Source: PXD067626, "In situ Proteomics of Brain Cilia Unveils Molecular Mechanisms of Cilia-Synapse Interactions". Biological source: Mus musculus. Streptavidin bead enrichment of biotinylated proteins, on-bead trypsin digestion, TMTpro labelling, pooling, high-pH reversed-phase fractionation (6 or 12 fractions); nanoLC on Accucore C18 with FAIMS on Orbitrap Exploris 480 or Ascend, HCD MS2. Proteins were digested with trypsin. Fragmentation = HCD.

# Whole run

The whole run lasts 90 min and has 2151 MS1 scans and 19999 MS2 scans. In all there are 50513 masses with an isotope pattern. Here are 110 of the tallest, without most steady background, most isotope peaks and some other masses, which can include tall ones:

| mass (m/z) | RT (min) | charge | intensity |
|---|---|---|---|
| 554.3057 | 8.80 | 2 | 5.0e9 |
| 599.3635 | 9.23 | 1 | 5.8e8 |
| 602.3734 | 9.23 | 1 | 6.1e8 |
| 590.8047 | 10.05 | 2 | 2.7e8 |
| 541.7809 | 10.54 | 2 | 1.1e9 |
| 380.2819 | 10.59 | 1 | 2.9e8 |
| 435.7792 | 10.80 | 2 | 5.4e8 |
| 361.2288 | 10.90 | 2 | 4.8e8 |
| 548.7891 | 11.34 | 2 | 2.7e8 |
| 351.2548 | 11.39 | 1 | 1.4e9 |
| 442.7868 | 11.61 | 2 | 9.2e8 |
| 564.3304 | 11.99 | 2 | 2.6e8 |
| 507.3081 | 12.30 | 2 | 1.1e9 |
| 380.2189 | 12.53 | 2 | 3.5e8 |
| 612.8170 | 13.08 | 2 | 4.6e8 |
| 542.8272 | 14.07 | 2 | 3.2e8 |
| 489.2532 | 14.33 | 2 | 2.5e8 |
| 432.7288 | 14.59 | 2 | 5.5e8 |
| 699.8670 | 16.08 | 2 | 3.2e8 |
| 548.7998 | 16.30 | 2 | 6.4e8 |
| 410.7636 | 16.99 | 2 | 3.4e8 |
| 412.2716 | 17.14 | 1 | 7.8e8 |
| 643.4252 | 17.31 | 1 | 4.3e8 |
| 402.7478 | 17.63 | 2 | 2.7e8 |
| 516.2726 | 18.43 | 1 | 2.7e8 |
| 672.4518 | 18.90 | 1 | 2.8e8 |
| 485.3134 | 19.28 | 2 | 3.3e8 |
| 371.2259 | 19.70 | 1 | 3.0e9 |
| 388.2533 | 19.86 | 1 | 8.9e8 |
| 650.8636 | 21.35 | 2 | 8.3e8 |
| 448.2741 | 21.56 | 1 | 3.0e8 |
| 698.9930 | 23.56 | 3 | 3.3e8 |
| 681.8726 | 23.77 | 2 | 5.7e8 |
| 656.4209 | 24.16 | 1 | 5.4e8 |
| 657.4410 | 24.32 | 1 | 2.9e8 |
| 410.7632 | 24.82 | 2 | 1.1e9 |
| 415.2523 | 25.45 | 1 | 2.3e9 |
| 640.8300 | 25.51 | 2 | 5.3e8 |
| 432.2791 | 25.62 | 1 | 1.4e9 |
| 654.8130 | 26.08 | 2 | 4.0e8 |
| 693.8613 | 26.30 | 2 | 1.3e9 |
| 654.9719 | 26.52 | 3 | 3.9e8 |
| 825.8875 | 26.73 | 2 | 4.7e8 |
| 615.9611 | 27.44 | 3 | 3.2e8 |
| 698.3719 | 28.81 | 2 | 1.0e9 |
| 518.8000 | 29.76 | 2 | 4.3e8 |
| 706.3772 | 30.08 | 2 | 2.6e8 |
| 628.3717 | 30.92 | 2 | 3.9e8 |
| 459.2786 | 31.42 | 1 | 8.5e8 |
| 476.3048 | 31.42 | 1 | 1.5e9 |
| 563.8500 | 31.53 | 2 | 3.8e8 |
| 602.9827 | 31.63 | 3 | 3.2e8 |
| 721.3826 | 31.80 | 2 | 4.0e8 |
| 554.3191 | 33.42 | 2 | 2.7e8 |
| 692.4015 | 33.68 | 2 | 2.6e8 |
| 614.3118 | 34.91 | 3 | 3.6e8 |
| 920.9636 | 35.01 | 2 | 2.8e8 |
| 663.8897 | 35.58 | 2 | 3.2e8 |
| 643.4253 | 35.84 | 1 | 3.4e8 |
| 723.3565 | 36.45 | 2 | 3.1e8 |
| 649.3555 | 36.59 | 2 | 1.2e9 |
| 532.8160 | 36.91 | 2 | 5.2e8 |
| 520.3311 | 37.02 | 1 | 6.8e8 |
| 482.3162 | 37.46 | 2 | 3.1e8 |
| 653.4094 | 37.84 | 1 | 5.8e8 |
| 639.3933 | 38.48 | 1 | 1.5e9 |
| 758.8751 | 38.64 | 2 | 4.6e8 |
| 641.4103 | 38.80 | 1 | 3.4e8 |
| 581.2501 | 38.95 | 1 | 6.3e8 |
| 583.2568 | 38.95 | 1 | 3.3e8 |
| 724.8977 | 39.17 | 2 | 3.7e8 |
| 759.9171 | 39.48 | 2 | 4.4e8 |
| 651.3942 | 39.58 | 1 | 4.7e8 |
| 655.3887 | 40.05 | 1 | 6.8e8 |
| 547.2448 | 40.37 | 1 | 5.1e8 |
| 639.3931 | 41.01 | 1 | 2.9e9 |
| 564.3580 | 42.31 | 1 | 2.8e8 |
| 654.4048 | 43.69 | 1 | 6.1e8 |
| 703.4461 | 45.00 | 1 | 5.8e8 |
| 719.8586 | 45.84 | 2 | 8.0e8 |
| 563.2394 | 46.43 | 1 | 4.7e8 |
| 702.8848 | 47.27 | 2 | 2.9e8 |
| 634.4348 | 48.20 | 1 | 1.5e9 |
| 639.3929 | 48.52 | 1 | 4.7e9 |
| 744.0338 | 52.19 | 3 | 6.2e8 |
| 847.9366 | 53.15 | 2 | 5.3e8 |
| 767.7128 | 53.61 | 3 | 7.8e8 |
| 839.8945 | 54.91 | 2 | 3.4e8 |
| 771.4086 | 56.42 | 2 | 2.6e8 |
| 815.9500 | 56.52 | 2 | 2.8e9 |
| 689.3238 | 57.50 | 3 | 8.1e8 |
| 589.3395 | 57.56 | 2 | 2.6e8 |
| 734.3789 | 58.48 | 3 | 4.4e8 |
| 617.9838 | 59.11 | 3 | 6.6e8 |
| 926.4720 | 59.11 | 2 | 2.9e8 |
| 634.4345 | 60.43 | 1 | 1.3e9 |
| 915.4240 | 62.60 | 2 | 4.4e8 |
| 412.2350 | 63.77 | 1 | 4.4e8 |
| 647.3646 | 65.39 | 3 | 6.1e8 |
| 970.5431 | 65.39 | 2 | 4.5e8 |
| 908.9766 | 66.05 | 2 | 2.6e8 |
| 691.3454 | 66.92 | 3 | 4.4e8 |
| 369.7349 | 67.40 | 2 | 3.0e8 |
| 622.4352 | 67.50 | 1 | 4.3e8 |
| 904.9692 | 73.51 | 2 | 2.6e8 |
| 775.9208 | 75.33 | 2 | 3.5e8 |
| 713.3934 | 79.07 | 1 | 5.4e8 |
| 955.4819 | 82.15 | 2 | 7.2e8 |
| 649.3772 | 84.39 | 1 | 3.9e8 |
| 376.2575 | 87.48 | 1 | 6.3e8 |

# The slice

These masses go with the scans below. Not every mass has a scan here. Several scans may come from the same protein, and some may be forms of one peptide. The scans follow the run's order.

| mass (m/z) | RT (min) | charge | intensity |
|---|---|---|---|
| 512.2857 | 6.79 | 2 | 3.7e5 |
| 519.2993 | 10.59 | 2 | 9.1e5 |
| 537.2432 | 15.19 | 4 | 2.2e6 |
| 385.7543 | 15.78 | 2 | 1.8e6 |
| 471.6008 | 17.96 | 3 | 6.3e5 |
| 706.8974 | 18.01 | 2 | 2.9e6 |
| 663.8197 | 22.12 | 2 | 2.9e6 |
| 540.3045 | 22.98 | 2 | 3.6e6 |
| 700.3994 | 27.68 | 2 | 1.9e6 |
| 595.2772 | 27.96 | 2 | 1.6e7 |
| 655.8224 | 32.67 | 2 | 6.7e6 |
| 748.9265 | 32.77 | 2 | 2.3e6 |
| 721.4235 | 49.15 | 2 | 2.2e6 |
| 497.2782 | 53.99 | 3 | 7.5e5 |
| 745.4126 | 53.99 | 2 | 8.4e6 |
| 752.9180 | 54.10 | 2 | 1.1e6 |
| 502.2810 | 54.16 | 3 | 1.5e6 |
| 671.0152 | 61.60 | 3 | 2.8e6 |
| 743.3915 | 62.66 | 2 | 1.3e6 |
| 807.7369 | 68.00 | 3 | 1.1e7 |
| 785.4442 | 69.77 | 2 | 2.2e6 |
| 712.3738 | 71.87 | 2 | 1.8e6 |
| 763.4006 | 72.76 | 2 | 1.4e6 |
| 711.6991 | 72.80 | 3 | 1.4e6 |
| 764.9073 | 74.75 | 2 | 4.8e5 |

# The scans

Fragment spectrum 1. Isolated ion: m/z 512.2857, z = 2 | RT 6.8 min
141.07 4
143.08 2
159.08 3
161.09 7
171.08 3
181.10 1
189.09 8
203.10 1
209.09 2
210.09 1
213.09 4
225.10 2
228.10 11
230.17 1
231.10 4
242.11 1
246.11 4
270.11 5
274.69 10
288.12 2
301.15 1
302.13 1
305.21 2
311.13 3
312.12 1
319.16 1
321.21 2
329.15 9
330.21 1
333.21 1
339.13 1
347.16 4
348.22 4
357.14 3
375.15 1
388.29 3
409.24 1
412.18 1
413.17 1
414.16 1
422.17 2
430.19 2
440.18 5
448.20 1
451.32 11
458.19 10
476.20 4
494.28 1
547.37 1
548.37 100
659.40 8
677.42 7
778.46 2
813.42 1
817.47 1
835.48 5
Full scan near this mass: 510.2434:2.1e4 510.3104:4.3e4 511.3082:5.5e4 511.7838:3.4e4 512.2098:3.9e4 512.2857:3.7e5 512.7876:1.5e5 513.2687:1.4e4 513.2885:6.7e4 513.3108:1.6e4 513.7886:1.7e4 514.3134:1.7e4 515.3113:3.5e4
Proposed sequence: TSGTEPK[+304.2071] (confidence 98%)
From: Glucose 1,6-bisphosphate synthase (Pgm2l1, Q8CAA7) (or a close relative)
Marked peaks: 451.32 is y1 +K[+304.2071], 548.37 is y2 +P, 677.42 is y3 +E, 778.46 is y4 +T, 835.48 is y5 +G, 189.09 is b2 +TS, 246.11 is b3 +G, 347.16 is b4 +T, 476.20 is b5 +E, 659.40 is y3-H2O, 817.47 is y5-H2O, 409.24 is y5-H2O 2+, 171.08 is b2-H2O, 228.10 is b3-H2O, 329.15 is b4-H2O, 458.19 is b5-H2O, 161.09 is a2, 319.16 is a4, 448.20 is a5, 141.07 is internal GT-H2O, 159.08 is internal GT, 203.10 is internal TE-CO, 213.09 is internal TE-H2O, 231.10 is internal TE, 270.11 is internal GTE-H2O, 288.12 is internal GTE, 375.15 is internal SGTE, 305.21 is whole tag

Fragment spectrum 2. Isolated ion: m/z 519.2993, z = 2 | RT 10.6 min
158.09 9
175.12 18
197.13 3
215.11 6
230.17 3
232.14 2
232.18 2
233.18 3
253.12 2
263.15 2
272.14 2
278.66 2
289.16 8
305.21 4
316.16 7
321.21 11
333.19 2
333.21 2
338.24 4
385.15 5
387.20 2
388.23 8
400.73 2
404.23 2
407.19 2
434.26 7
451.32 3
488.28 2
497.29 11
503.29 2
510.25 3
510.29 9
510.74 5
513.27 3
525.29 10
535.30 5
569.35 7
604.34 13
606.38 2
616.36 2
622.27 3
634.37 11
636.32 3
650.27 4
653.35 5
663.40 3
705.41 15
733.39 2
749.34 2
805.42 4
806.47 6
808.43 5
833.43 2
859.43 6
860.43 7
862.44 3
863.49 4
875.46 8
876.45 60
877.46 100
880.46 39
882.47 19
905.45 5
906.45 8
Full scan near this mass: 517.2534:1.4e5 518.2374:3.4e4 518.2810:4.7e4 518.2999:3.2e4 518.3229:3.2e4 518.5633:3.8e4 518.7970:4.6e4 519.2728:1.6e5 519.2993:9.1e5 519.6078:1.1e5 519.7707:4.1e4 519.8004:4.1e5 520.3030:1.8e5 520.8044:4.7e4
Proposed sequence: [+304.2071]-ETVATGR (confidence 99%)
From: Calcium uptake protein 3, mitochondrial (Micu3, Q9CTY5)
Marked peaks: 175.12 is y1 +R, 232.14 is y2 +G, 333.19 is y3 +T, 404.23 is y4 +A, 503.29 is y5 +V, 604.34 is y6 +T, 434.26 is b1 +[+304.2071]-E, 535.30 is b2 +T, 634.37 is b3 +V, 705.41 is b4 +A, 863.49 is b6 +TG, 158.09 is y1-NH3, 215.11 is y2-NH3, 316.16 is y3-NH3, 387.20 is y4-NH3, 616.36 is b3-H2O, 606.38 is a3, 510.29 is precursor-H2O 2+, 305.21 is whole tag

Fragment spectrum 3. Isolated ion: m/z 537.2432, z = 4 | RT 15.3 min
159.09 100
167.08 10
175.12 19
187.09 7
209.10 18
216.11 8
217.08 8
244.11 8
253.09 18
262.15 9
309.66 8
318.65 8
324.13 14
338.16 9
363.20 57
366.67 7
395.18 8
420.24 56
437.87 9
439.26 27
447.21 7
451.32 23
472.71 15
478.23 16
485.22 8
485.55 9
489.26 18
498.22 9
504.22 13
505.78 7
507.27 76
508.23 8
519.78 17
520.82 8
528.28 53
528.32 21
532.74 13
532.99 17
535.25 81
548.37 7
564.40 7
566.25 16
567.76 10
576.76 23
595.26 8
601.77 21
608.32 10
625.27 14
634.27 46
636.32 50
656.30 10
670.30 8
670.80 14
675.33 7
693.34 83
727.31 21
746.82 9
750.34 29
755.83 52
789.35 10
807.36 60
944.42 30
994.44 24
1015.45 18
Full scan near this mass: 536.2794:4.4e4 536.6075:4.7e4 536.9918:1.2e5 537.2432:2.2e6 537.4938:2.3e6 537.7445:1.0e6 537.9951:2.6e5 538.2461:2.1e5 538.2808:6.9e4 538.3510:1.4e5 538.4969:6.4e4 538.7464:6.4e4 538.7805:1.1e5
Proposed sequence: [+304.2071]-DSEGWDHAHGGGTGDTSR (confidence 99%)
From: Rabphilin-3A (Rph3a, P47708)
Marked peaks: 175.12 is y1 +R, 262.15 is y2 +S, 363.20 is y3 +T, 478.23 is y4 +D, 535.25 is y5 +G, 318.65 is y6 2+ +T, 750.34 is y8 +GG, 807.36 is y9 +G, 944.42 is y10 +H, 472.71 is y10 2+, 1015.45 is y11 +A, 508.23 is y11 2+, 576.76 is y12 2+ +H, 634.27 is y13 2+ +D, 420.24 is b1 +[+304.2071]-D, 507.27 is b2 +S, 636.32 is b3 +E, 693.34 is b4 +G, 994.44 is b6 +WD, 566.25 is b7 2+ +H, 601.77 is b8 2+ +A, 670.30 is b9 2+ +H, 447.21 is b9 3+, 485.22 is b11 3+ +GG, 595.26 is b15 3+, 338.16 is y7-H2O 2+, 366.67 is y8-H2O 2+, 789.35 is y9-H2O, 395.18 is y9-H2O 2+, 567.76 is y12-H2O 2+, 625.27 is y13-H2O 2+, 489.26 is b2-H2O, 675.33 is b4-H2O, 608.32 is a3, 532.74 is precursor-H2O 4+, 532.99 is precursor-NH3 4+, 209.10 is internal HA, 216.11 is internal GW-CO, 217.08 is internal SE, 244.11 is internal GW, 253.09 is internal DH, 324.13 is internal DHA, 159.09 is W immonium, 485.55 is b11 3+ isotope

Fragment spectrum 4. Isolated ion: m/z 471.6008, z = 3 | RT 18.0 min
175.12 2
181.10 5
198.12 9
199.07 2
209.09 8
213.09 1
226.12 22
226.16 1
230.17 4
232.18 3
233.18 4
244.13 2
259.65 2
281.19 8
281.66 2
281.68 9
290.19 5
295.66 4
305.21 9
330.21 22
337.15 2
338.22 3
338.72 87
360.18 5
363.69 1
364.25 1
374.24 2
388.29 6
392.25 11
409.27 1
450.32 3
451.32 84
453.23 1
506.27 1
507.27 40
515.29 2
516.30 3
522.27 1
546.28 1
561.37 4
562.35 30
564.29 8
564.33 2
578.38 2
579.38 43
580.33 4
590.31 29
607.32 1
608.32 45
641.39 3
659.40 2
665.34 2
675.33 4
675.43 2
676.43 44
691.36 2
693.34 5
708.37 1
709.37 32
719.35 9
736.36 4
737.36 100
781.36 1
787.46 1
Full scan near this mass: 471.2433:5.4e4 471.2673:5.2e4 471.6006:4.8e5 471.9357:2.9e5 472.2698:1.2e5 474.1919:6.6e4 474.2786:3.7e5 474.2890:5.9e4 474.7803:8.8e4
Proposed sequence: [+304.2071]-SDTEPQK[+304.2071] (confidence 99%)
From: EH domain-binding protein 1 (Ehbp1, Q69ZW3)
Marked peaks: 451.32 is y1 +K[+304.2071], 226.16 is y1 2+, 579.38 is y2 +Q, 290.19 is y2 2+, 676.43 is y3 +P, 338.72 is y3 2+, 392.25 is b1 +[+304.2071]-S, 507.27 is b2 +D, 608.32 is b3 +T, 737.36 is b4 +E, 561.37 is y2-H2O, 562.35 is y2-NH3, 281.68 is y2-NH3 2+, 659.40 is y3-NH3, 330.21 is y3-NH3 2+, 787.46 is y4-H2O, 590.31 is b3-H2O, 719.35 is b4-H2O, 364.25 is a1, 580.33 is a3, 709.37 is a4, 198.12 is internal PQ-CO, 226.12 is internal PQ, 305.21 is whole tag

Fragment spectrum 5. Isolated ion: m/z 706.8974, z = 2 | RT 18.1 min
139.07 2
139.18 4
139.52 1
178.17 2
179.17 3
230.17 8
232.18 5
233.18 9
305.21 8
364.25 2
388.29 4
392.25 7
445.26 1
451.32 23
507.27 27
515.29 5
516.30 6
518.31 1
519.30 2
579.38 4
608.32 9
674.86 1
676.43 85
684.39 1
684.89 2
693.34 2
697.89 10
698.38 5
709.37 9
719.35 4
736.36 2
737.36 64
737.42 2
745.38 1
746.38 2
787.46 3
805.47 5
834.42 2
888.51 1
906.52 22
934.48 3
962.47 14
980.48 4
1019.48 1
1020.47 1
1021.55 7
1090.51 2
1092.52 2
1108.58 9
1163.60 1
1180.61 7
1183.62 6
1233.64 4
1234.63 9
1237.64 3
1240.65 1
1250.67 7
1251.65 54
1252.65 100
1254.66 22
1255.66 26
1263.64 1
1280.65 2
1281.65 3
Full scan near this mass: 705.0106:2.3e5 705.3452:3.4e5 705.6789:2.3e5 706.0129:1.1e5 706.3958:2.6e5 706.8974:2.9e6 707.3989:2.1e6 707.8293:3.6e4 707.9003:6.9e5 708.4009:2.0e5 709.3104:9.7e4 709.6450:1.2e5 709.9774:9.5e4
Same neutral mass as scan 4, at another charge and at about the same time. The peaks in common include scan 4's b1, b2, b3, b4, y1, y2 and y3.
Proposed sequence: [+304.2071]-SDTEPQK[+304.2071] (confidence 99%)
From: EH domain-binding protein 1 (Ehbp1, Q69ZW3)
Marked peaks: 451.32 is y1 +K[+304.2071], 579.38 is y2 +Q, 676.43 is y3 +P, 805.47 is y4 +E, 906.52 is y5 +T, 1021.55 is y6 +D, 392.25 is b1 +[+304.2071]-S, 507.27 is b2 +D, 608.32 is b3 +T, 737.36 is b4 +E, 834.42 is b5 +P, 962.47 is b6 +Q, 787.46 is y4-H2O, 888.51 is y5-H2O, 719.35 is b4-H2O, 364.25 is a1, 709.37 is a4, 934.48 is a6, 697.89 is precursor-H2O 2+, 698.38 is precursor-NH3 2+, 305.21 is whole tag

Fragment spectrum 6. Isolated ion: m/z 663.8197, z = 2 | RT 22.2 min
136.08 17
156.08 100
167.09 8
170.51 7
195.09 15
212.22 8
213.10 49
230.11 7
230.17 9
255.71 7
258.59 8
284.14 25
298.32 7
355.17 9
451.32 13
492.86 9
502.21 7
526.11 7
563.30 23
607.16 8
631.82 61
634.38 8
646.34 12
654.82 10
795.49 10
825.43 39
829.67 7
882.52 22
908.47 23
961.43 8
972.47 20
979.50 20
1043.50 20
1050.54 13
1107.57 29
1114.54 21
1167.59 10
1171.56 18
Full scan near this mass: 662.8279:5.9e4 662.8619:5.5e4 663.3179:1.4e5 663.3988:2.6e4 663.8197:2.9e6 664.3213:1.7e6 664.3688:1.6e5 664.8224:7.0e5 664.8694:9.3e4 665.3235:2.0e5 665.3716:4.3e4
Proposed sequence: [+304.2071]-EEVYM[+15.9949]AAGH (confidence 99%)
From: Protein phosphatase 1 regulatory subunit 29 (Elfn2, Q68FM6)
Marked peaks: 156.08 is y1 +H, 213.10 is y2 +G, 284.14 is y3 +A, 355.17 is y4 +A, 502.21 is y5 +M[+15.9949], 563.30 is b2 +[+304.2071]-EE, 825.43 is b4 +VY, 972.47 is b5 +M[+15.9949], 1043.50 is b6 +A, 1114.54 is b7 +A, 1171.56 is b8 +G, 195.09 is y2-H2O, 908.47 is b5-CH4SO, 979.50 is b6-CH4SO, 1050.54 is b7-CH4SO, 1107.57 is b8-CH4SO, 634.38 is a3, 631.82 is precursor-CH4SO 2+, 136.08 is Y immonium

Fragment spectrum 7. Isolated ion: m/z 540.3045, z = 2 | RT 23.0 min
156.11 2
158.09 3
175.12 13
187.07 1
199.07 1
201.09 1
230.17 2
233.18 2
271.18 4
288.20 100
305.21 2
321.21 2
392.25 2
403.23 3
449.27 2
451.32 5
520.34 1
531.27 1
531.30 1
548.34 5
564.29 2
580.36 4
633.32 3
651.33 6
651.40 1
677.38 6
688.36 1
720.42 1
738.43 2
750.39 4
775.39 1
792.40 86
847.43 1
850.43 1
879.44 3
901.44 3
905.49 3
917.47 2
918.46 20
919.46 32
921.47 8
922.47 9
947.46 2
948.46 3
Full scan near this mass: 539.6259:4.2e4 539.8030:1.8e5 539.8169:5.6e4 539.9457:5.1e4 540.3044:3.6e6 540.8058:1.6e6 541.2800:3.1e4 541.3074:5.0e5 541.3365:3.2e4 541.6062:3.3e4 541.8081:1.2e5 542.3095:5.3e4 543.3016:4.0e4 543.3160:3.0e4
Proposed sequence: [+304.2071]-SGVEDLR (confidence 99%)
From: EH domain-binding protein 1 (Ehbp1, Q69ZW3)
Marked peaks: 175.12 is y1 +R, 288.20 is y2 +L, 403.23 is y3 +D, 688.36 is y6 +GVE, 392.25 is b1 +[+304.2071]-S, 449.27 is b2 +G, 548.34 is b3 +V, 677.38 is b4 +E, 792.40 is b5 +D, 905.49 is b6 +L, 158.09 is y1-NH3, 271.18 is y2-NH3, 520.34 is a3, 531.30 is precursor-H2O 2+, 305.21 is whole tag

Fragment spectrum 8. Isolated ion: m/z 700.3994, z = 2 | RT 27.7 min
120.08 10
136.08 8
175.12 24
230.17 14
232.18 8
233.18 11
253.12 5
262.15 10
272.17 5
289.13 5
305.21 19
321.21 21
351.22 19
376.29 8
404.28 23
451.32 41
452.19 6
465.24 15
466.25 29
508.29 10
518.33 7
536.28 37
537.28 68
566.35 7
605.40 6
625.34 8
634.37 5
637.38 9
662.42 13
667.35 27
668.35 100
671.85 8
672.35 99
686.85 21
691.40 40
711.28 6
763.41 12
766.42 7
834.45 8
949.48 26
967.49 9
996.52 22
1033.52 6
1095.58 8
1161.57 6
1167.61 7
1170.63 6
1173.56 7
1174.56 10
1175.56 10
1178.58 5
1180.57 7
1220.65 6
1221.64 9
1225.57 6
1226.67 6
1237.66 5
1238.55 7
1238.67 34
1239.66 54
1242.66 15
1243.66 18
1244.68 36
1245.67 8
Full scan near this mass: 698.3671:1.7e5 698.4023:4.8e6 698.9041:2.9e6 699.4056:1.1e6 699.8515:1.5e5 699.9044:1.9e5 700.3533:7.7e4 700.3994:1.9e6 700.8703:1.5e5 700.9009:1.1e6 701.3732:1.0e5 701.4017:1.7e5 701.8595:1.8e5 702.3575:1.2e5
Proposed sequence: [+304.2071]-VTEEADK[+304.2071] (confidence 95%)
From: Dystonin (Dst, Q91ZU6)
Marked peaks: 451.32 is y1 +K[+304.2071], 566.35 is y2 +D, 637.38 is y3 +A, 766.42 is y4 +E, 996.52 is y6 +TE, 404.28 is b1 +[+304.2071]-V, 634.37 is b3 +TE, 763.41 is b4 +E, 834.45 is b5 +A, 949.48 is b6 +D, 376.29 is a1, 305.21 is whole tag

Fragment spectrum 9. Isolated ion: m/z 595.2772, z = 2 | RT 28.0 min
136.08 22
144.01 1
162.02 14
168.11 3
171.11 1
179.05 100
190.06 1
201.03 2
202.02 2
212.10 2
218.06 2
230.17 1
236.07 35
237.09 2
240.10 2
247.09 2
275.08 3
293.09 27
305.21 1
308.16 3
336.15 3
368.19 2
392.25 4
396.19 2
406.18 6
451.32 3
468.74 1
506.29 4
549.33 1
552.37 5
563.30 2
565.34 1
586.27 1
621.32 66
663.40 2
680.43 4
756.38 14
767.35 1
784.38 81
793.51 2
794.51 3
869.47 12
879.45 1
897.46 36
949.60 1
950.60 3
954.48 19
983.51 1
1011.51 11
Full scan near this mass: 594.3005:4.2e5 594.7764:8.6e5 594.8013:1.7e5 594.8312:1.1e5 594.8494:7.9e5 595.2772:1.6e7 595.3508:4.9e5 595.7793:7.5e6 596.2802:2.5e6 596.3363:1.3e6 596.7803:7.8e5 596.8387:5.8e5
Proposed sequence: [+304.2071]-SNDYIGGC[+57.0215] (confidence 99%)
From: Rabphilin-3A (Rph3a, P47708)
Marked peaks: 179.05 is y1 +C[+57.0215], 236.07 is y2 +G, 293.09 is y3 +G, 406.18 is y4 +I, 392.25 is b1 +[+304.2071]-S, 506.29 is b2 +N, 621.32 is b3 +D, 784.38 is b4 +Y, 897.46 is b5 +I, 954.48 is b6 +G, 1011.51 is b7 +G, 218.06 is y2-H2O, 275.08 is y3-H2O, 767.35 is b4-NH3, 879.45 is b5-H2O, 756.38 is a4, 869.47 is a5, 983.51 is a7, 586.27 is precursor-H2O 2+, 171.11 is internal IG, 136.08 is Y immonium, 305.21 is whole tag

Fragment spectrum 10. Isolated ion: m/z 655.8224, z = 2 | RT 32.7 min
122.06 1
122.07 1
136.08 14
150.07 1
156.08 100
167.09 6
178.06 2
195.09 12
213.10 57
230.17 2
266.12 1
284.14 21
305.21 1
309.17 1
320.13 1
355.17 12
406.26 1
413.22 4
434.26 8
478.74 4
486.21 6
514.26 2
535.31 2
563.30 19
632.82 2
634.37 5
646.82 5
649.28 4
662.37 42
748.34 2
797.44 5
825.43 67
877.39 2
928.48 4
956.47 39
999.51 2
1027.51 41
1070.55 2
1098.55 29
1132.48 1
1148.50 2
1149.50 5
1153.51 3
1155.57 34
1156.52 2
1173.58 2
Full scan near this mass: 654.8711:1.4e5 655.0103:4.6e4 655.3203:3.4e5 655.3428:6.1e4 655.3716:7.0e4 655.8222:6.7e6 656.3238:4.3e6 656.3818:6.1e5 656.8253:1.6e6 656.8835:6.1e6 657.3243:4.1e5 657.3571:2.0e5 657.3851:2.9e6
Compared with scan 6, this peptide measures about 15.99 Da lighter. The peaks in common include that scan's b2, b4, y1, y2, y3 and y4. Shifted by that mass: scan 6's b5 to 956.47, b6 to 1027.51, b7 to 1098.55, b8 to 1155.57, y5 to 486.21.
Proposed sequence: [+304.2071]-EEVYMAAGH (confidence 99%)
From: Protein phosphatase 1 regulatory subunit 29 (Elfn2, Q68FM6)
Marked peaks: 156.08 is y1 +H, 213.10 is y2 +G, 284.14 is y3 +A, 355.17 is y4 +A, 486.21 is y5 +M, 649.28 is y6 +Y, 748.34 is y7 +V, 877.39 is y8 +E, 434.26 is b1 +[+304.2071]-E, 563.30 is b2 +E, 662.37 is b3 +V, 825.43 is b4 +Y, 956.47 is b5 +M, 1027.51 is b6 +A, 1098.55 is b7 +A, 1155.57 is b8 +G, 195.09 is y2-H2O, 266.12 is y3-H2O, 406.26 is a1, 535.31 is a2, 634.37 is a3, 797.44 is a4, 928.48 is a5, 999.51 is a6, 1070.55 is a7, 646.82 is precursor-H2O 2+, 136.08 is Y immonium, 305.21 is whole tag

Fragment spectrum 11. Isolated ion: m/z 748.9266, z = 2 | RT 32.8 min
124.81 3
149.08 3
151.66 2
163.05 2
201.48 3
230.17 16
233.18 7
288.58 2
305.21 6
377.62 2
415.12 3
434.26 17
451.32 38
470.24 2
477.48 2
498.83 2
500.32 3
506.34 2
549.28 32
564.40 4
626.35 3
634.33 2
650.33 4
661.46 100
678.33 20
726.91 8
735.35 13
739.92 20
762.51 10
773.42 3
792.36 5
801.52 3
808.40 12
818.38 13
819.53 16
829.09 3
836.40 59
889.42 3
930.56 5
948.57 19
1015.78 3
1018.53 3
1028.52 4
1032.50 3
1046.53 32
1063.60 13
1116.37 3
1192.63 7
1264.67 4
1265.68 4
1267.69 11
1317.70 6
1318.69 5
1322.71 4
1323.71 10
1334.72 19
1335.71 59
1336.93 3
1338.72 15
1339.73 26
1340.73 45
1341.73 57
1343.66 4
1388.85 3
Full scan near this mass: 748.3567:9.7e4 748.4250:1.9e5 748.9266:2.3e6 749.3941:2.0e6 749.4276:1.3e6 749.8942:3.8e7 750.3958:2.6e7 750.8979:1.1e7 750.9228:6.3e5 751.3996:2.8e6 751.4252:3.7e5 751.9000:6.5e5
Proposed sequence: [+304.2071]-EDEGTPIK[+304.2071] (confidence 99%)
From: Sodium channel protein type 2 subunit alpha (Scn2a, B1AWN6)
Marked peaks: 451.32 is y1 +K[+304.2071], 564.40 is y2 +I, 661.46 is y3 +P, 762.51 is y4 +T, 819.53 is y5 +G, 948.57 is y6 +E, 1063.60 is y7 +D, 434.26 is b1 +[+304.2071]-E, 549.28 is b2 +D, 678.33 is b3 +E, 735.35 is b4 +G, 836.40 is b5 +T, 1046.53 is b7 +PI, 801.52 is y5-H2O, 930.56 is y6-H2O, 818.38 is b5-H2O, 1028.52 is b7-H2O, 650.33 is a3, 808.40 is a5, 1018.53 is a7, 739.92 is precursor-H2O 2+, 305.21 is whole tag

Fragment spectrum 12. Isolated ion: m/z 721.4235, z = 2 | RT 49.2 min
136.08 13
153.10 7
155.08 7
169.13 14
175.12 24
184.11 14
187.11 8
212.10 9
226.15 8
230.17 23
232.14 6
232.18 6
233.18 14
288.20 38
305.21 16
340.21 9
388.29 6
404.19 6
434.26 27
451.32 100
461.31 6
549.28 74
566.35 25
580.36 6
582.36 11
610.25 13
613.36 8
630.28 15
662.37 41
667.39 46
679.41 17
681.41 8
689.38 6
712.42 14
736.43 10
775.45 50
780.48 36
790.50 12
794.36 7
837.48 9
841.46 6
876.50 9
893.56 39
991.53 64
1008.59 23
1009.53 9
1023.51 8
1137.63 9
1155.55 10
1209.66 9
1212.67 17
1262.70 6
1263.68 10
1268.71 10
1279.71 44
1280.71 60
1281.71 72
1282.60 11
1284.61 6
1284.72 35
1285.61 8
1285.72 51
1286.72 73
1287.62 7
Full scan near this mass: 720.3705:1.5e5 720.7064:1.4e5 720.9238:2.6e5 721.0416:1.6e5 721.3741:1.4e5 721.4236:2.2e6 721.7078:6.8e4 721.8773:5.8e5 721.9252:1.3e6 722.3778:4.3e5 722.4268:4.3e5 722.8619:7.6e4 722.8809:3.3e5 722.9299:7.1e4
Proposed sequence: [+304.2071]-EDIITDK[+304.2071] (confidence 99%)
From: Sodium channel protein type 2 subunit alpha (Scn2a, B1AWN6)
Marked peaks: 451.32 is y1 +K[+304.2071], 566.35 is y2 +D, 667.39 is y3 +T, 780.48 is y4 +I, 893.56 is y5 +I, 1008.59 is y6 +D, 434.26 is b1 +[+304.2071]-E, 549.28 is b2 +D, 662.37 is b3 +I, 775.45 is b4 +I, 876.50 is b5 +T, 991.53 is b6 +D, 712.42 is precursor-H2O 2+, 305.21 is whole tag

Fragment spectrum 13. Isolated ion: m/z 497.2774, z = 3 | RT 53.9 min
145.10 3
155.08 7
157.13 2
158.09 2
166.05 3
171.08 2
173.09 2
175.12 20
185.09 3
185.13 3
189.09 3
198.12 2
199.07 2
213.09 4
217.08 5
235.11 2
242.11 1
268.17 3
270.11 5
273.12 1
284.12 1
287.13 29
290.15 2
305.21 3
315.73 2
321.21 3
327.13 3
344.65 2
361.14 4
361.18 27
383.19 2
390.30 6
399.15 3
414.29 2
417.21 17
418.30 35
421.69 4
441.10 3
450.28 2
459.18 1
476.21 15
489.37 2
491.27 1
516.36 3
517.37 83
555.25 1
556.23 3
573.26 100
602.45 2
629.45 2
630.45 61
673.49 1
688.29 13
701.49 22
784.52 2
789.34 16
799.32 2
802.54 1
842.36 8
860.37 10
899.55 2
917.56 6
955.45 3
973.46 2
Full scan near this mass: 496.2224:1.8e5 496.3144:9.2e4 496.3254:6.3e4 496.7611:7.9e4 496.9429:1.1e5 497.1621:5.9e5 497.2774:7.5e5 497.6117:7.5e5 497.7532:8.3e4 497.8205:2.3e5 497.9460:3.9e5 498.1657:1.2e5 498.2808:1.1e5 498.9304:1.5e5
Proposed sequence: [+304.2071]-IVLATDPDADR (confidence 99%)
From: Glucose 1,6-bisphosphate synthase (Pgm2l1, Q8CAA7)
Marked peaks: 175.12 is y1 +R, 290.15 is y2 +D, 361.18 is y3 +A, 476.21 is y4 +D, 573.26 is y5 +P, 287.13 is y5 2+, 688.29 is y6 +D, 344.65 is y6 2+, 789.34 is y7 +T, 860.37 is y8 +A, 973.46 is y9 +L, 418.30 is b1 +[+304.2071]-I, 517.37 is b2 +V, 630.45 is b3 +L, 701.49 is b4 +A, 802.54 is b5 +T, 917.56 is b6 +D, 158.09 is y1-NH3, 273.12 is y2-NH3, 459.18 is y4-NH3, 555.25 is y5-H2O, 556.23 is y5-NH3, 842.36 is y8-H2O, 421.69 is y8-H2O 2+, 955.45 is y9-H2O, 784.52 is b5-H2O, 899.55 is b6-H2O, 390.30 is a1, 489.37 is a2, 602.45 is a3, 673.49 is a4, 491.27 is precursor-H2O 3+, 145.10 is internal AT-CO, 155.08 is internal AT-H2O, 157.13 is internal LA-CO, 173.09 is internal AT, 185.09 is internal DP-CO, 185.13 is internal LA, 189.09 is internal TD-CO, 199.07 is internal TD-H2O, 213.09 is internal DP, 217.08 is internal TD, 284.12 is internal PDA, 399.15 is internal DPDA, 305.21 is whole tag

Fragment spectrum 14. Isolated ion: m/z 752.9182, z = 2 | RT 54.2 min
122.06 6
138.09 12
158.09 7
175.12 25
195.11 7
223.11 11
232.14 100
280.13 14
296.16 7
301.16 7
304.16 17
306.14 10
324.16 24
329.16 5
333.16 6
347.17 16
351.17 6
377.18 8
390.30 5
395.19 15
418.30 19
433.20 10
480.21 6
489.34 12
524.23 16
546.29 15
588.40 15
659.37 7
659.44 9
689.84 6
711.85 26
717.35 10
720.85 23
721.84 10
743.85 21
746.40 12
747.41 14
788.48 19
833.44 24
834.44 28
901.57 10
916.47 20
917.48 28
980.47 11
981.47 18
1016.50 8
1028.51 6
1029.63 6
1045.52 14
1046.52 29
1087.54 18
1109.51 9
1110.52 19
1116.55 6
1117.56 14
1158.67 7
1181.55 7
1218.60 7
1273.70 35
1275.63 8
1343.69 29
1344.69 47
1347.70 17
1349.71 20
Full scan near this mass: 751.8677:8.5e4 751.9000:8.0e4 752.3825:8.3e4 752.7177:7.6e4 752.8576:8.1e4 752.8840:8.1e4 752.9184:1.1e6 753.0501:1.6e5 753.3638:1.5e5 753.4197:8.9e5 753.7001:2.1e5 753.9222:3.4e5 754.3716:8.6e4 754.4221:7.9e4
Proposed sequence: [+304.2071]-LAVAELQEN[+0.9840]GR (confidence 99%)
From: Glucose 1,6-bisphosphate synthase (Pgm2l1, Q8CAA7)
Marked peaks: 175.12 is y1 +R, 232.14 is y2 +G, 347.17 is y3 +N[+0.9840], 717.35 is y6 +LQE, 1016.50 is y9 +VAE, 1087.54 is y10 +A, 418.30 is b1 +[+304.2071]-L, 489.34 is b2 +A, 588.40 is b3 +V, 659.44 is b4 +A, 788.48 is b5 +E, 901.57 is b6 +L, 1029.63 is b7 +Q, 1158.67 is b8 +E, 1273.70 is b9 +N[+0.9840], 158.09 is y1-NH3, 329.16 is y3-H2O, 390.30 is a1

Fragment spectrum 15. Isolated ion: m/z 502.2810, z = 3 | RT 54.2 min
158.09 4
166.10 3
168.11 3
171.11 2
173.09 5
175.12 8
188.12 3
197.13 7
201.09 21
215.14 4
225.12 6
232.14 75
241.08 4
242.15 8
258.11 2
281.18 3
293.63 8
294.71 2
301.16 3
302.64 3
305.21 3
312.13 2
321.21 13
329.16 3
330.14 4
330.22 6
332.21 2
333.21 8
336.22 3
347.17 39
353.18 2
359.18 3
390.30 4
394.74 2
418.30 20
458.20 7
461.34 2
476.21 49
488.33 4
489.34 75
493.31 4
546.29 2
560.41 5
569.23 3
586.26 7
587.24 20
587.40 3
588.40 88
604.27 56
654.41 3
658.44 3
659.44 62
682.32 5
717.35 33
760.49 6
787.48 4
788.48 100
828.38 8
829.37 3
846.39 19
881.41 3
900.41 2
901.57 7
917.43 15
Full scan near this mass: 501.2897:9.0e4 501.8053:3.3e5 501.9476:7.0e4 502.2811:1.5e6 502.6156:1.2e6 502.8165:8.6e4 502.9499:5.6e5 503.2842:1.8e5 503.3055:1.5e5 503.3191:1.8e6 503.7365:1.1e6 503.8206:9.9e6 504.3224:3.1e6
The same neutral mass as scan 14, in a different charge state and at about the same time. The peaks in common include that scan's b3, b4, b5, b6, y1, y2, y3 and y6.
Proposed sequence: [+304.2071]-LAVAELQEN[+0.9840]GR (confidence 99%)
From: Glucose 1,6-bisphosphate synthase (Pgm2l1, Q8CAA7)
Marked peaks: 175.12 is y1 +R, 232.14 is y2 +G, 347.17 is y3 +N[+0.9840], 476.21 is y4 +E, 604.27 is y5 +Q, 302.64 is y5 2+, 717.35 is y6 +L, 359.18 is y6 2+, 846.39 is y7 +E, 917.43 is y8 +A, 418.30 is b1 +[+304.2071]-L, 489.34 is b2 +A, 588.40 is b3 +V, 659.44 is b4 +A, 788.48 is b5 +E, 901.57 is b6 +L, 158.09 is y1-NH3, 329.16 is y3-H2O, 330.14 is y3-NH3, 458.20 is y4-H2O, 586.26 is y5-H2O, 587.24 is y5-NH3, 293.63 is y5-H2O 2+, 828.38 is y7-H2O, 829.37 is y7-NH3, 900.41 is y8-NH3, 390.30 is a1, 461.34 is a2, 560.41 is a3, 760.49 is a5, 171.11 is internal AV, 173.09 is internal AE-CO, 201.09 is internal AE, 242.15 is internal LQ, 258.11 is internal QE, 305.21 is whole tag

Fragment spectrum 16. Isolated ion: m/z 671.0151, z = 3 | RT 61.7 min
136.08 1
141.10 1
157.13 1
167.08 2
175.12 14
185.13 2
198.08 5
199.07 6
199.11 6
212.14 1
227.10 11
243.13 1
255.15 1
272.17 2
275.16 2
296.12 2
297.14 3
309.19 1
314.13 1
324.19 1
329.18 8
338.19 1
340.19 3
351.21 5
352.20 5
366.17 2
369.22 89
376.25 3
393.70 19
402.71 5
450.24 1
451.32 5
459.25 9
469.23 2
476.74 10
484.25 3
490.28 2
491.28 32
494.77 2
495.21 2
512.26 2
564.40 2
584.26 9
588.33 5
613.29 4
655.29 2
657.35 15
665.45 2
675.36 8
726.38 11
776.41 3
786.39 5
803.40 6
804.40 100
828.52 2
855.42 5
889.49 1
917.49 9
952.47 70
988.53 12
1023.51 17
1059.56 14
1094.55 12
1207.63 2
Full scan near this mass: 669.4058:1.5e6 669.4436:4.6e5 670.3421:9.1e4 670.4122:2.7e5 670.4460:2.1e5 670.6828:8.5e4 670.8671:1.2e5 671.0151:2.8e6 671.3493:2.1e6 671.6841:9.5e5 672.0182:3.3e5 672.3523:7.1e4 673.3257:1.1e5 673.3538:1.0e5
Proposed sequence: [+304.2071]-ADPSELAAPELEDPPR (confidence 99%)
From: Calcium uptake protein 3, mitochondrial (Micu3, Q9CTY5)
Marked peaks: 175.12 is y1 +R, 272.17 is y2 +P, 369.22 is y3 +P, 484.25 is y4 +D, 613.29 is y5 +E, 726.38 is y6 +L, 855.42 is y7 +E, 952.47 is y8 +P, 476.74 is y8 2+, 1023.51 is y9 +A, 512.26 is y9 2+, 1094.55 is y10 +A, 1207.63 is y11 +L, 376.25 is b1 +[+304.2071]-A, 491.28 is b2 +D, 588.33 is b3 +P, 675.36 is b4 +S, 804.40 is b5 +E, 917.49 is b6 +L, 988.53 is b7 +A, 1059.56 is b8 +A, 255.15 is y2-NH3, 351.21 is y3-H2O, 352.20 is y3-NH3, 657.35 is b4-H2O, 786.39 is b5-H2O, 776.41 is a5, 889.49 is a6, 157.13 is internal LA-CO, 185.13 is internal LA, 199.11 is internal PE-CO, 227.10 is internal PE, 243.13 is internal EL, 296.12 is internal PSE-H2O, 314.13 is internal PSE, 340.19 is internal PEL, 469.23 is internal PELE, 584.26 is internal PELED

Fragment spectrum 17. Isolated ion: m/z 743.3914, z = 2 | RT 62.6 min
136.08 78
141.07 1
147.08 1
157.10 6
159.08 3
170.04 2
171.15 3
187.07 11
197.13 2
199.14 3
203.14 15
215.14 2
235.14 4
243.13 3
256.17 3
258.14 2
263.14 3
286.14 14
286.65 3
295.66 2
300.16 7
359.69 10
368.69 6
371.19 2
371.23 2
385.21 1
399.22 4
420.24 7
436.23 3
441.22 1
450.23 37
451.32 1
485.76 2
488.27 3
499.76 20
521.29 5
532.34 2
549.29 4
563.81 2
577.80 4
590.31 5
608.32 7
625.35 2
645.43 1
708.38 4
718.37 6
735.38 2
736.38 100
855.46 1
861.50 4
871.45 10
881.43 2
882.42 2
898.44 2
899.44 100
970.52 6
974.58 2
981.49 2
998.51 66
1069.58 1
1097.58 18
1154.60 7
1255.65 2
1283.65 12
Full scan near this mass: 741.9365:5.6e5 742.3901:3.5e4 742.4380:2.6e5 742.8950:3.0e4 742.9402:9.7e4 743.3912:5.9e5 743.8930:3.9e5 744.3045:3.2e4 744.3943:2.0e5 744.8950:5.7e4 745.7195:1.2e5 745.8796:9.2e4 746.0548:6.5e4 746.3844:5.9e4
Proposed sequence: [+304.2071]-DTSQYVVGELA (confidence 99%)
From: EH domain-binding protein 1 (Ehbp1, Q69ZW3)
Marked peaks: 203.14 is y2 +LA, 488.27 is y5 +VGE, 420.24 is b1 +[+304.2071]-D, 521.29 is b2 +T, 608.32 is b3 +S, 736.38 is b4 +Q, 899.44 is b5 +Y, 998.51 is b6 +V, 1097.58 is b7 +V, 1154.60 is b8 +G, 1283.65 is b9 +E, 371.19 is y4-H2O, 590.31 is b3-H2O, 718.37 is b4-H2O, 881.43 is b5-H2O, 882.42 is b5-NH3, 981.49 is b6-NH3, 708.38 is a4, 871.45 is a5, 970.52 is a6, 1069.58 is a7, 1255.65 is a9, 157.10 is internal VG, 159.08 is internal GE-CO, 171.15 is internal VV-CO, 187.07 is internal GE, 199.14 is internal VV, 215.14 is internal EL-CO, 235.14 is internal YV-CO, 243.13 is internal EL, 256.17 is internal VVG, 263.14 is internal YV, 286.14 is internal VGE, 300.16 is internal GEL, 385.21 is internal VVGE, 399.22 is internal VGEL, 136.08 is Y immonium

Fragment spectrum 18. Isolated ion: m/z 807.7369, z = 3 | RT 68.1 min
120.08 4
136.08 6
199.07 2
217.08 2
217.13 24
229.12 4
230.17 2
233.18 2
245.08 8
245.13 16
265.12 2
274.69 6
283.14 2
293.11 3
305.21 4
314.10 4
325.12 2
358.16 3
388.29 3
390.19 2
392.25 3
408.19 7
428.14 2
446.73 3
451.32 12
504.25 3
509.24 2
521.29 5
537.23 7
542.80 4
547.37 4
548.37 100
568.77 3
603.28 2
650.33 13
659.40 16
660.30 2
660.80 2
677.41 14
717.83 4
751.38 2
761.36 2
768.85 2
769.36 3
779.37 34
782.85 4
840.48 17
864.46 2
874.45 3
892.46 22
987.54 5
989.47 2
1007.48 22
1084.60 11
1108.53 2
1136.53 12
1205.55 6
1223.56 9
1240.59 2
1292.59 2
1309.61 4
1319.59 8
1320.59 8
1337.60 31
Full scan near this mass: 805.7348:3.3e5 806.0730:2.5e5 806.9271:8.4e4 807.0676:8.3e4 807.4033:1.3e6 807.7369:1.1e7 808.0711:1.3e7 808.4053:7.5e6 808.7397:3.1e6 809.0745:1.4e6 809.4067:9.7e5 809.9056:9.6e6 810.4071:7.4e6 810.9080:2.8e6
Proposed sequence: [+304.2071]-SEEELDESNPFYEPK[+304.2071] (confidence 99%)
From: EH domain-binding protein 1 (Ehbp1, Q69ZW3)
Marked peaks: 451.32 is y1 +K[+304.2071], 548.37 is y2 +P, 274.69 is y2 2+, 677.41 is y3 +E, 840.48 is y4 +Y, 987.54 is y5 +F, 1084.60 is y6 +P, 542.80 is y6 2+, 392.25 is b1 +[+304.2071]-S, 521.29 is b2 +E, 650.33 is b3 +E, 779.37 is b4 +E, 892.46 is b5 +L, 1007.48 is b6 +D, 1136.53 is b7 +E, 1223.56 is b8 +S, 1337.60 is b9 +N, 659.40 is y3-H2O, 761.36 is b4-H2O, 874.45 is b5-H2O, 989.47 is b6-H2O, 1205.55 is b8-H2O, 1319.59 is b9-H2O, 751.38 is a4, 864.46 is a5, 1108.53 is a7, 1309.61 is a9, 199.07 is internal ES-H2O, 217.08 is internal ES, 217.13 is internal PF-CO, 229.12 is internal LD, 245.08 is internal DE, 245.13 is internal PF, 265.12 is internal YE-CO, 293.11 is internal YE, 358.16 is internal ELD, 408.19 is internal PFY, 537.23 is internal PFYE, 120.08 is F immonium, 136.08 is Y immonium, 305.21 is whole tag, 1320.59 is b9-H2O isotope

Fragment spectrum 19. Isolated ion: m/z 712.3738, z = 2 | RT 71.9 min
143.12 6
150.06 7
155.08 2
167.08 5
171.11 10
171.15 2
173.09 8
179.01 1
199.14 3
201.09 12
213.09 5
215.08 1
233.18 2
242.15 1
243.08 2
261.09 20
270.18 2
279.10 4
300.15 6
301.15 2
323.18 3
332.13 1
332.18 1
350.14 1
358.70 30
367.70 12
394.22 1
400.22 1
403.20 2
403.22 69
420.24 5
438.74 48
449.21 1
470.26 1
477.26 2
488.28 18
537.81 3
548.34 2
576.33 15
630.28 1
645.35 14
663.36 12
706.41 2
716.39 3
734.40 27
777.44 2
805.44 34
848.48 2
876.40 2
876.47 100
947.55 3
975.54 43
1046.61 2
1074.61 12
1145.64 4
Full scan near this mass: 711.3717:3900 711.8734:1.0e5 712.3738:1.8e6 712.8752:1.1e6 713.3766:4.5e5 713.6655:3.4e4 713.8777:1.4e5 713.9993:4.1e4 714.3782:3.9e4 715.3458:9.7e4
Proposed sequence: [+304.2071]-DGVSAAAVVAEM (confidence 99%)
From: Glucose 1,6-bisphosphate synthase (Pgm2l1, Q8CAA7)
Marked peaks: 150.06 is y1 +M, 279.10 is y2 +E, 350.14 is y3 +A, 449.21 is y4 +V, 420.24 is b1 +[+304.2071]-D, 477.26 is b2 +G, 576.33 is b3 +V, 663.36 is b4 +S, 734.40 is b5 +A, 805.44 is b6 +A, 876.47 is b7 +A, 975.54 is b8 +V, 1074.61 is b9 +V, 1145.64 is b10 +A, 261.09 is y2-H2O, 332.13 is y3-H2O, 645.35 is b4-H2O, 716.39 is b5-H2O, 548.34 is a3, 706.41 is a5, 777.44 is a6, 848.48 is a7, 947.55 is a8, 143.12 is internal AV-CO, 171.11 is internal AV, 171.15 is internal VV-CO, 173.09 is internal AE-CO, 199.14 is internal VV, 201.09 is internal AE, 242.15 is internal AAV, 270.18 is internal AVV, 300.15 is internal VAE, 301.15 is internal SAAA

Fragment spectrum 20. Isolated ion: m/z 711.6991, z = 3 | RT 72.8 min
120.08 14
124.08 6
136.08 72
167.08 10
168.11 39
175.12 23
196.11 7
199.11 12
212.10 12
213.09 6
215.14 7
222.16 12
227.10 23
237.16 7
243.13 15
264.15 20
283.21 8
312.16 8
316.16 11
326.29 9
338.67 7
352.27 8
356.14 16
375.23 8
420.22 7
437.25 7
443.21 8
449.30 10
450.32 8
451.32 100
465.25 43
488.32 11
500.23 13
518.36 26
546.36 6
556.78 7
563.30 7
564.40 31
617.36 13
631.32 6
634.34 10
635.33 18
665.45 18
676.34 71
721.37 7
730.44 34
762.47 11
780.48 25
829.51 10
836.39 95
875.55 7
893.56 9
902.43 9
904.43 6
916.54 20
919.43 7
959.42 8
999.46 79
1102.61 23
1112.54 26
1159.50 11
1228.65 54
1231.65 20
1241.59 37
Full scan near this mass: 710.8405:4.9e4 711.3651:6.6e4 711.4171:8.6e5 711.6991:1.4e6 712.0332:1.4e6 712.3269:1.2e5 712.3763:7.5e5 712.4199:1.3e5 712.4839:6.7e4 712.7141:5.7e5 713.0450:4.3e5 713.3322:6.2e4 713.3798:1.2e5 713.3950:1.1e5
Proposed sequence: [+304.2071]-C[+57.0215]PNPEEGESVLELSLR (confidence 99%)
From: Glucose 1,6-bisphosphate synthase (Pgm2l1, Q8CAA7)
Marked peaks: 175.12 is y1 +R, 375.23 is y3 +SL, 488.32 is y4 +L, 617.36 is y5 +E, 730.44 is y6 +L, 829.51 is y7 +V, 916.54 is y8 +S, 1102.61 is y10 +GE, 1231.65 is y11 +E, 465.25 is b1 +[+304.2071]-C[+57.0215], 676.34 is b3 +PN, 902.43 is b5 +PE, 437.25 is a1, 356.14 is internal PEE

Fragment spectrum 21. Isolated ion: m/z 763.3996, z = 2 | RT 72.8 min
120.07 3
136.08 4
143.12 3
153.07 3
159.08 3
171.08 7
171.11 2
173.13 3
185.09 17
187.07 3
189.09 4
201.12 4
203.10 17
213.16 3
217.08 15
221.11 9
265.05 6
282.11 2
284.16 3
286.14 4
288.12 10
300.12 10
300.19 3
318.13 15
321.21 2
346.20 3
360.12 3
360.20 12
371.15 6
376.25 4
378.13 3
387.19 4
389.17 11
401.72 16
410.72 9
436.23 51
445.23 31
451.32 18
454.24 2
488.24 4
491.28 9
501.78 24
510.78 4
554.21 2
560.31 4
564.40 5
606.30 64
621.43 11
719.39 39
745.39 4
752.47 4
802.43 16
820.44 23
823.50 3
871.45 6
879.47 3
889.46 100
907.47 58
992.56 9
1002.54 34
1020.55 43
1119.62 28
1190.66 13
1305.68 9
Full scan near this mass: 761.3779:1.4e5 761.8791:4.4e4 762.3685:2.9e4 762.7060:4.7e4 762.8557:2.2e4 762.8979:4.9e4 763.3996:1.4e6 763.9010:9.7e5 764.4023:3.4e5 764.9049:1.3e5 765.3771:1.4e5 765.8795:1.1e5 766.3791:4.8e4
Proposed sequence: [+304.2071]-ADDITSLVADTT (confidence 99%)
From: Calcium uptake protein 3, mitochondrial (Micu3, Q9CTY5)
Marked peaks: 120.07 is y1 +T, 221.11 is y2 +T, 376.25 is b1 +[+304.2071]-A, 491.28 is b2 +D, 606.30 is b3 +D, 719.39 is b4 +I, 820.44 is b5 +T, 907.47 is b6 +S, 1020.55 is b7 +L, 1119.62 is b8 +V, 1190.66 is b9 +A, 1305.68 is b10 +D, 203.10 is y2-H2O, 318.13 is y3-H2O, 389.17 is y4-H2O, 488.24 is y5-H2O, 802.43 is b5-H2O, 889.46 is b6-H2O, 1002.54 is b7-H2O, 879.47 is a6, 992.56 is a7, 143.12 is internal VA-CO, 159.08 is internal AD-CO, 171.08 is internal TS-H2O, 171.11 is internal VA, 173.13 is internal SL-CO, 187.07 is internal AD, 189.09 is internal TS, 201.12 is internal SL, 213.16 is internal LV, 217.08 is internal DT, 286.14 is internal VAD, 288.12 is internal ADT, 300.19 is internal SLV, 387.19 is internal VADT

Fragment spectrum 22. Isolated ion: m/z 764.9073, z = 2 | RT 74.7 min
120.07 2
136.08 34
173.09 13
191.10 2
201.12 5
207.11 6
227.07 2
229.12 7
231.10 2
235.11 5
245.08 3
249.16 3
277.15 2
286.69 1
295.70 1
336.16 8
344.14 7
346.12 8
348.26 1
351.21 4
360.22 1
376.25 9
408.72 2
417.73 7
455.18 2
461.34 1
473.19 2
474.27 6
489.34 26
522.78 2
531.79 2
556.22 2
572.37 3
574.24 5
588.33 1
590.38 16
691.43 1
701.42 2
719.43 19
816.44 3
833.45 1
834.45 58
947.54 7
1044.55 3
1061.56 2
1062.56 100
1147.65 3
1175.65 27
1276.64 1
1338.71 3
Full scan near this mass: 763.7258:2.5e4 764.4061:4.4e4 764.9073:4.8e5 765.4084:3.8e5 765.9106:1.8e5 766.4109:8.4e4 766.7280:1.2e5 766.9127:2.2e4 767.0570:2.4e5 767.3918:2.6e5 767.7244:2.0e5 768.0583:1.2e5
Proposed sequence: [+304.2071]-AITEDLDLYAT (confidence 99%)
From: Calcium uptake protein 3, mitochondrial (Micu3, Q9CTY5)
Marked peaks: 120.07 is y1 +T, 191.10 is y2 +A, 376.25 is b1 +[+304.2071]-A, 489.34 is b2 +I, 590.38 is b3 +T, 719.43 is b4 +E, 834.45 is b5 +D, 947.54 is b6 +L, 1062.56 is b7 +D, 1175.65 is b8 +L, 1338.71 is b9 +Y, 173.09 is y2-H2O, 336.16 is y3-H2O, 572.37 is b3-H2O, 701.42 is b4-H2O, 816.44 is b5-H2O, 1044.55 is b7-H2O, 348.26 is a1, 461.34 is a2, 691.43 is a4, 1147.65 is a8, 201.12 is internal DL-CO, 207.11 is internal YA-CO, 227.07 is internal ED-H2O, 229.12 is internal DL, 231.10 is internal TE, 235.11 is internal YA, 245.08 is internal ED, 249.16 is internal LY-CO, 277.15 is internal LY, 344.14 is internal DLD, 346.12 is internal TED, 473.19 is internal EDLD, 136.08 is Y immonium

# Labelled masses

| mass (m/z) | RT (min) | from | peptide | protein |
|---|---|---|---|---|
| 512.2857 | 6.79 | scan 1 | TSGTEPK[+304.2071] | Pgm2l1 (or a close relative) |
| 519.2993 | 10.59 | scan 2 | [+304.2071]-ETVATGR | Micu3 |
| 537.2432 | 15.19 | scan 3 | [+304.2071]-DSEGWDHAHGGGTGDTSR | Rph3a |
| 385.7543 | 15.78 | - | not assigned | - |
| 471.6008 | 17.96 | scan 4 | [+304.2071]-SDTEPQK[+304.2071] | Ehbp1 |
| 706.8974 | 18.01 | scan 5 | [+304.2071]-SDTEPQK[+304.2071] | Ehbp1 |
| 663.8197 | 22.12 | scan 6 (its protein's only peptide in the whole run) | [+304.2071]-EEVYM[+15.9949]AAGH | Elfn2 (rests on one peptide) |
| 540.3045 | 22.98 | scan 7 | [+304.2071]-SGVEDLR | Ehbp1 |
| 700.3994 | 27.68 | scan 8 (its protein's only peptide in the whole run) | [+304.2071]-VTEEADK[+304.2071] | Dst (rests on one peptide) |
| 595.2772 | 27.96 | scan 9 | [+304.2071]-SNDYIGGC[+57.0215] | Rph3a |
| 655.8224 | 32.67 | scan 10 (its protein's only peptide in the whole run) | [+304.2071]-EEVYMAAGH | Elfn2 (rests on one peptide) |
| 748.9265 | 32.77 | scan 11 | [+304.2071]-EDEGTPIK[+304.2071] | Scn2a |
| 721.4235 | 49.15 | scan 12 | [+304.2071]-EDIITDK[+304.2071] | Scn2a |
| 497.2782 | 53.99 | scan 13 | [+304.2071]-IVLATDPDADR | Pgm2l1 |
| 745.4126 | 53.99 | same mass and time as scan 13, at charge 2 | [+304.2071]-IVLATDPDADR | Pgm2l1 |
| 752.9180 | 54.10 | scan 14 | [+304.2071]-LAVAELQEN[+0.9840]GR | Pgm2l1 |
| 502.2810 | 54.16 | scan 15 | [+304.2071]-LAVAELQEN[+0.9840]GR | Pgm2l1 |
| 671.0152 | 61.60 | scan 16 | [+304.2071]-ADPSELAAPELEDPPR | Micu3 |
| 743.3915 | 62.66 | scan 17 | [+304.2071]-DTSQYVVGELA | Ehbp1 |
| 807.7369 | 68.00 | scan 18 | [+304.2071]-SEEELDESNPFYEPK[+304.2071] | Ehbp1 |
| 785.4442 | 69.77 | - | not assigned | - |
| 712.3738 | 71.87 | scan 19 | [+304.2071]-DGVSAAAVVAEM | Pgm2l1 |
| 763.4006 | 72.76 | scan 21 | [+304.2071]-ADDITSLVADTT | Micu3 |
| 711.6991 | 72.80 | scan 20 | [+304.2071]-C[+57.0215]PNPEEGESVLELSLR | Pgm2l1 |
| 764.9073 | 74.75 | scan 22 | [+304.2071]-AITEDLDLYAT | Micu3 |

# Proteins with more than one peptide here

- Scans 1, 13, 14, 15, 19 and 20: 5 peptides of Glucose 1,6-bisphosphate synthase (Pgm2l1, Q8CAA7). These scans cover residues 303-318, 327-348, 448-459 and 568-574 of its 621 residues. 1 of the peptides could also come from a close relative.
- Scans 2, 16, 21 and 22: 4 peptides of Calcium uptake protein 3, mitochondrial (Micu3, Q9CTY5). These scans cover residues 90-105, 119-136 and 323-334 of its 523 residues.
- Scans 3 and 9: 2 peptides of Rabphilin-3A (Rph3a, P47708). These scans cover residues 244-261 and 634-641 of its 681 residues.
- Scans 4, 5, 7, 17 and 18: 4 peptides of EH domain-binding protein 1 (Ehbp1, Q69ZW3). These scans cover residues 361-375, 659-665, 986-992 and 1069-1079 of its 1231 residues.
- Scans 11 and 12: 2 peptides of Sodium channel protein type 2 subunit alpha (Scn2a, B1AWN6). These scans cover residues 1940-1954 of its 2006 residues.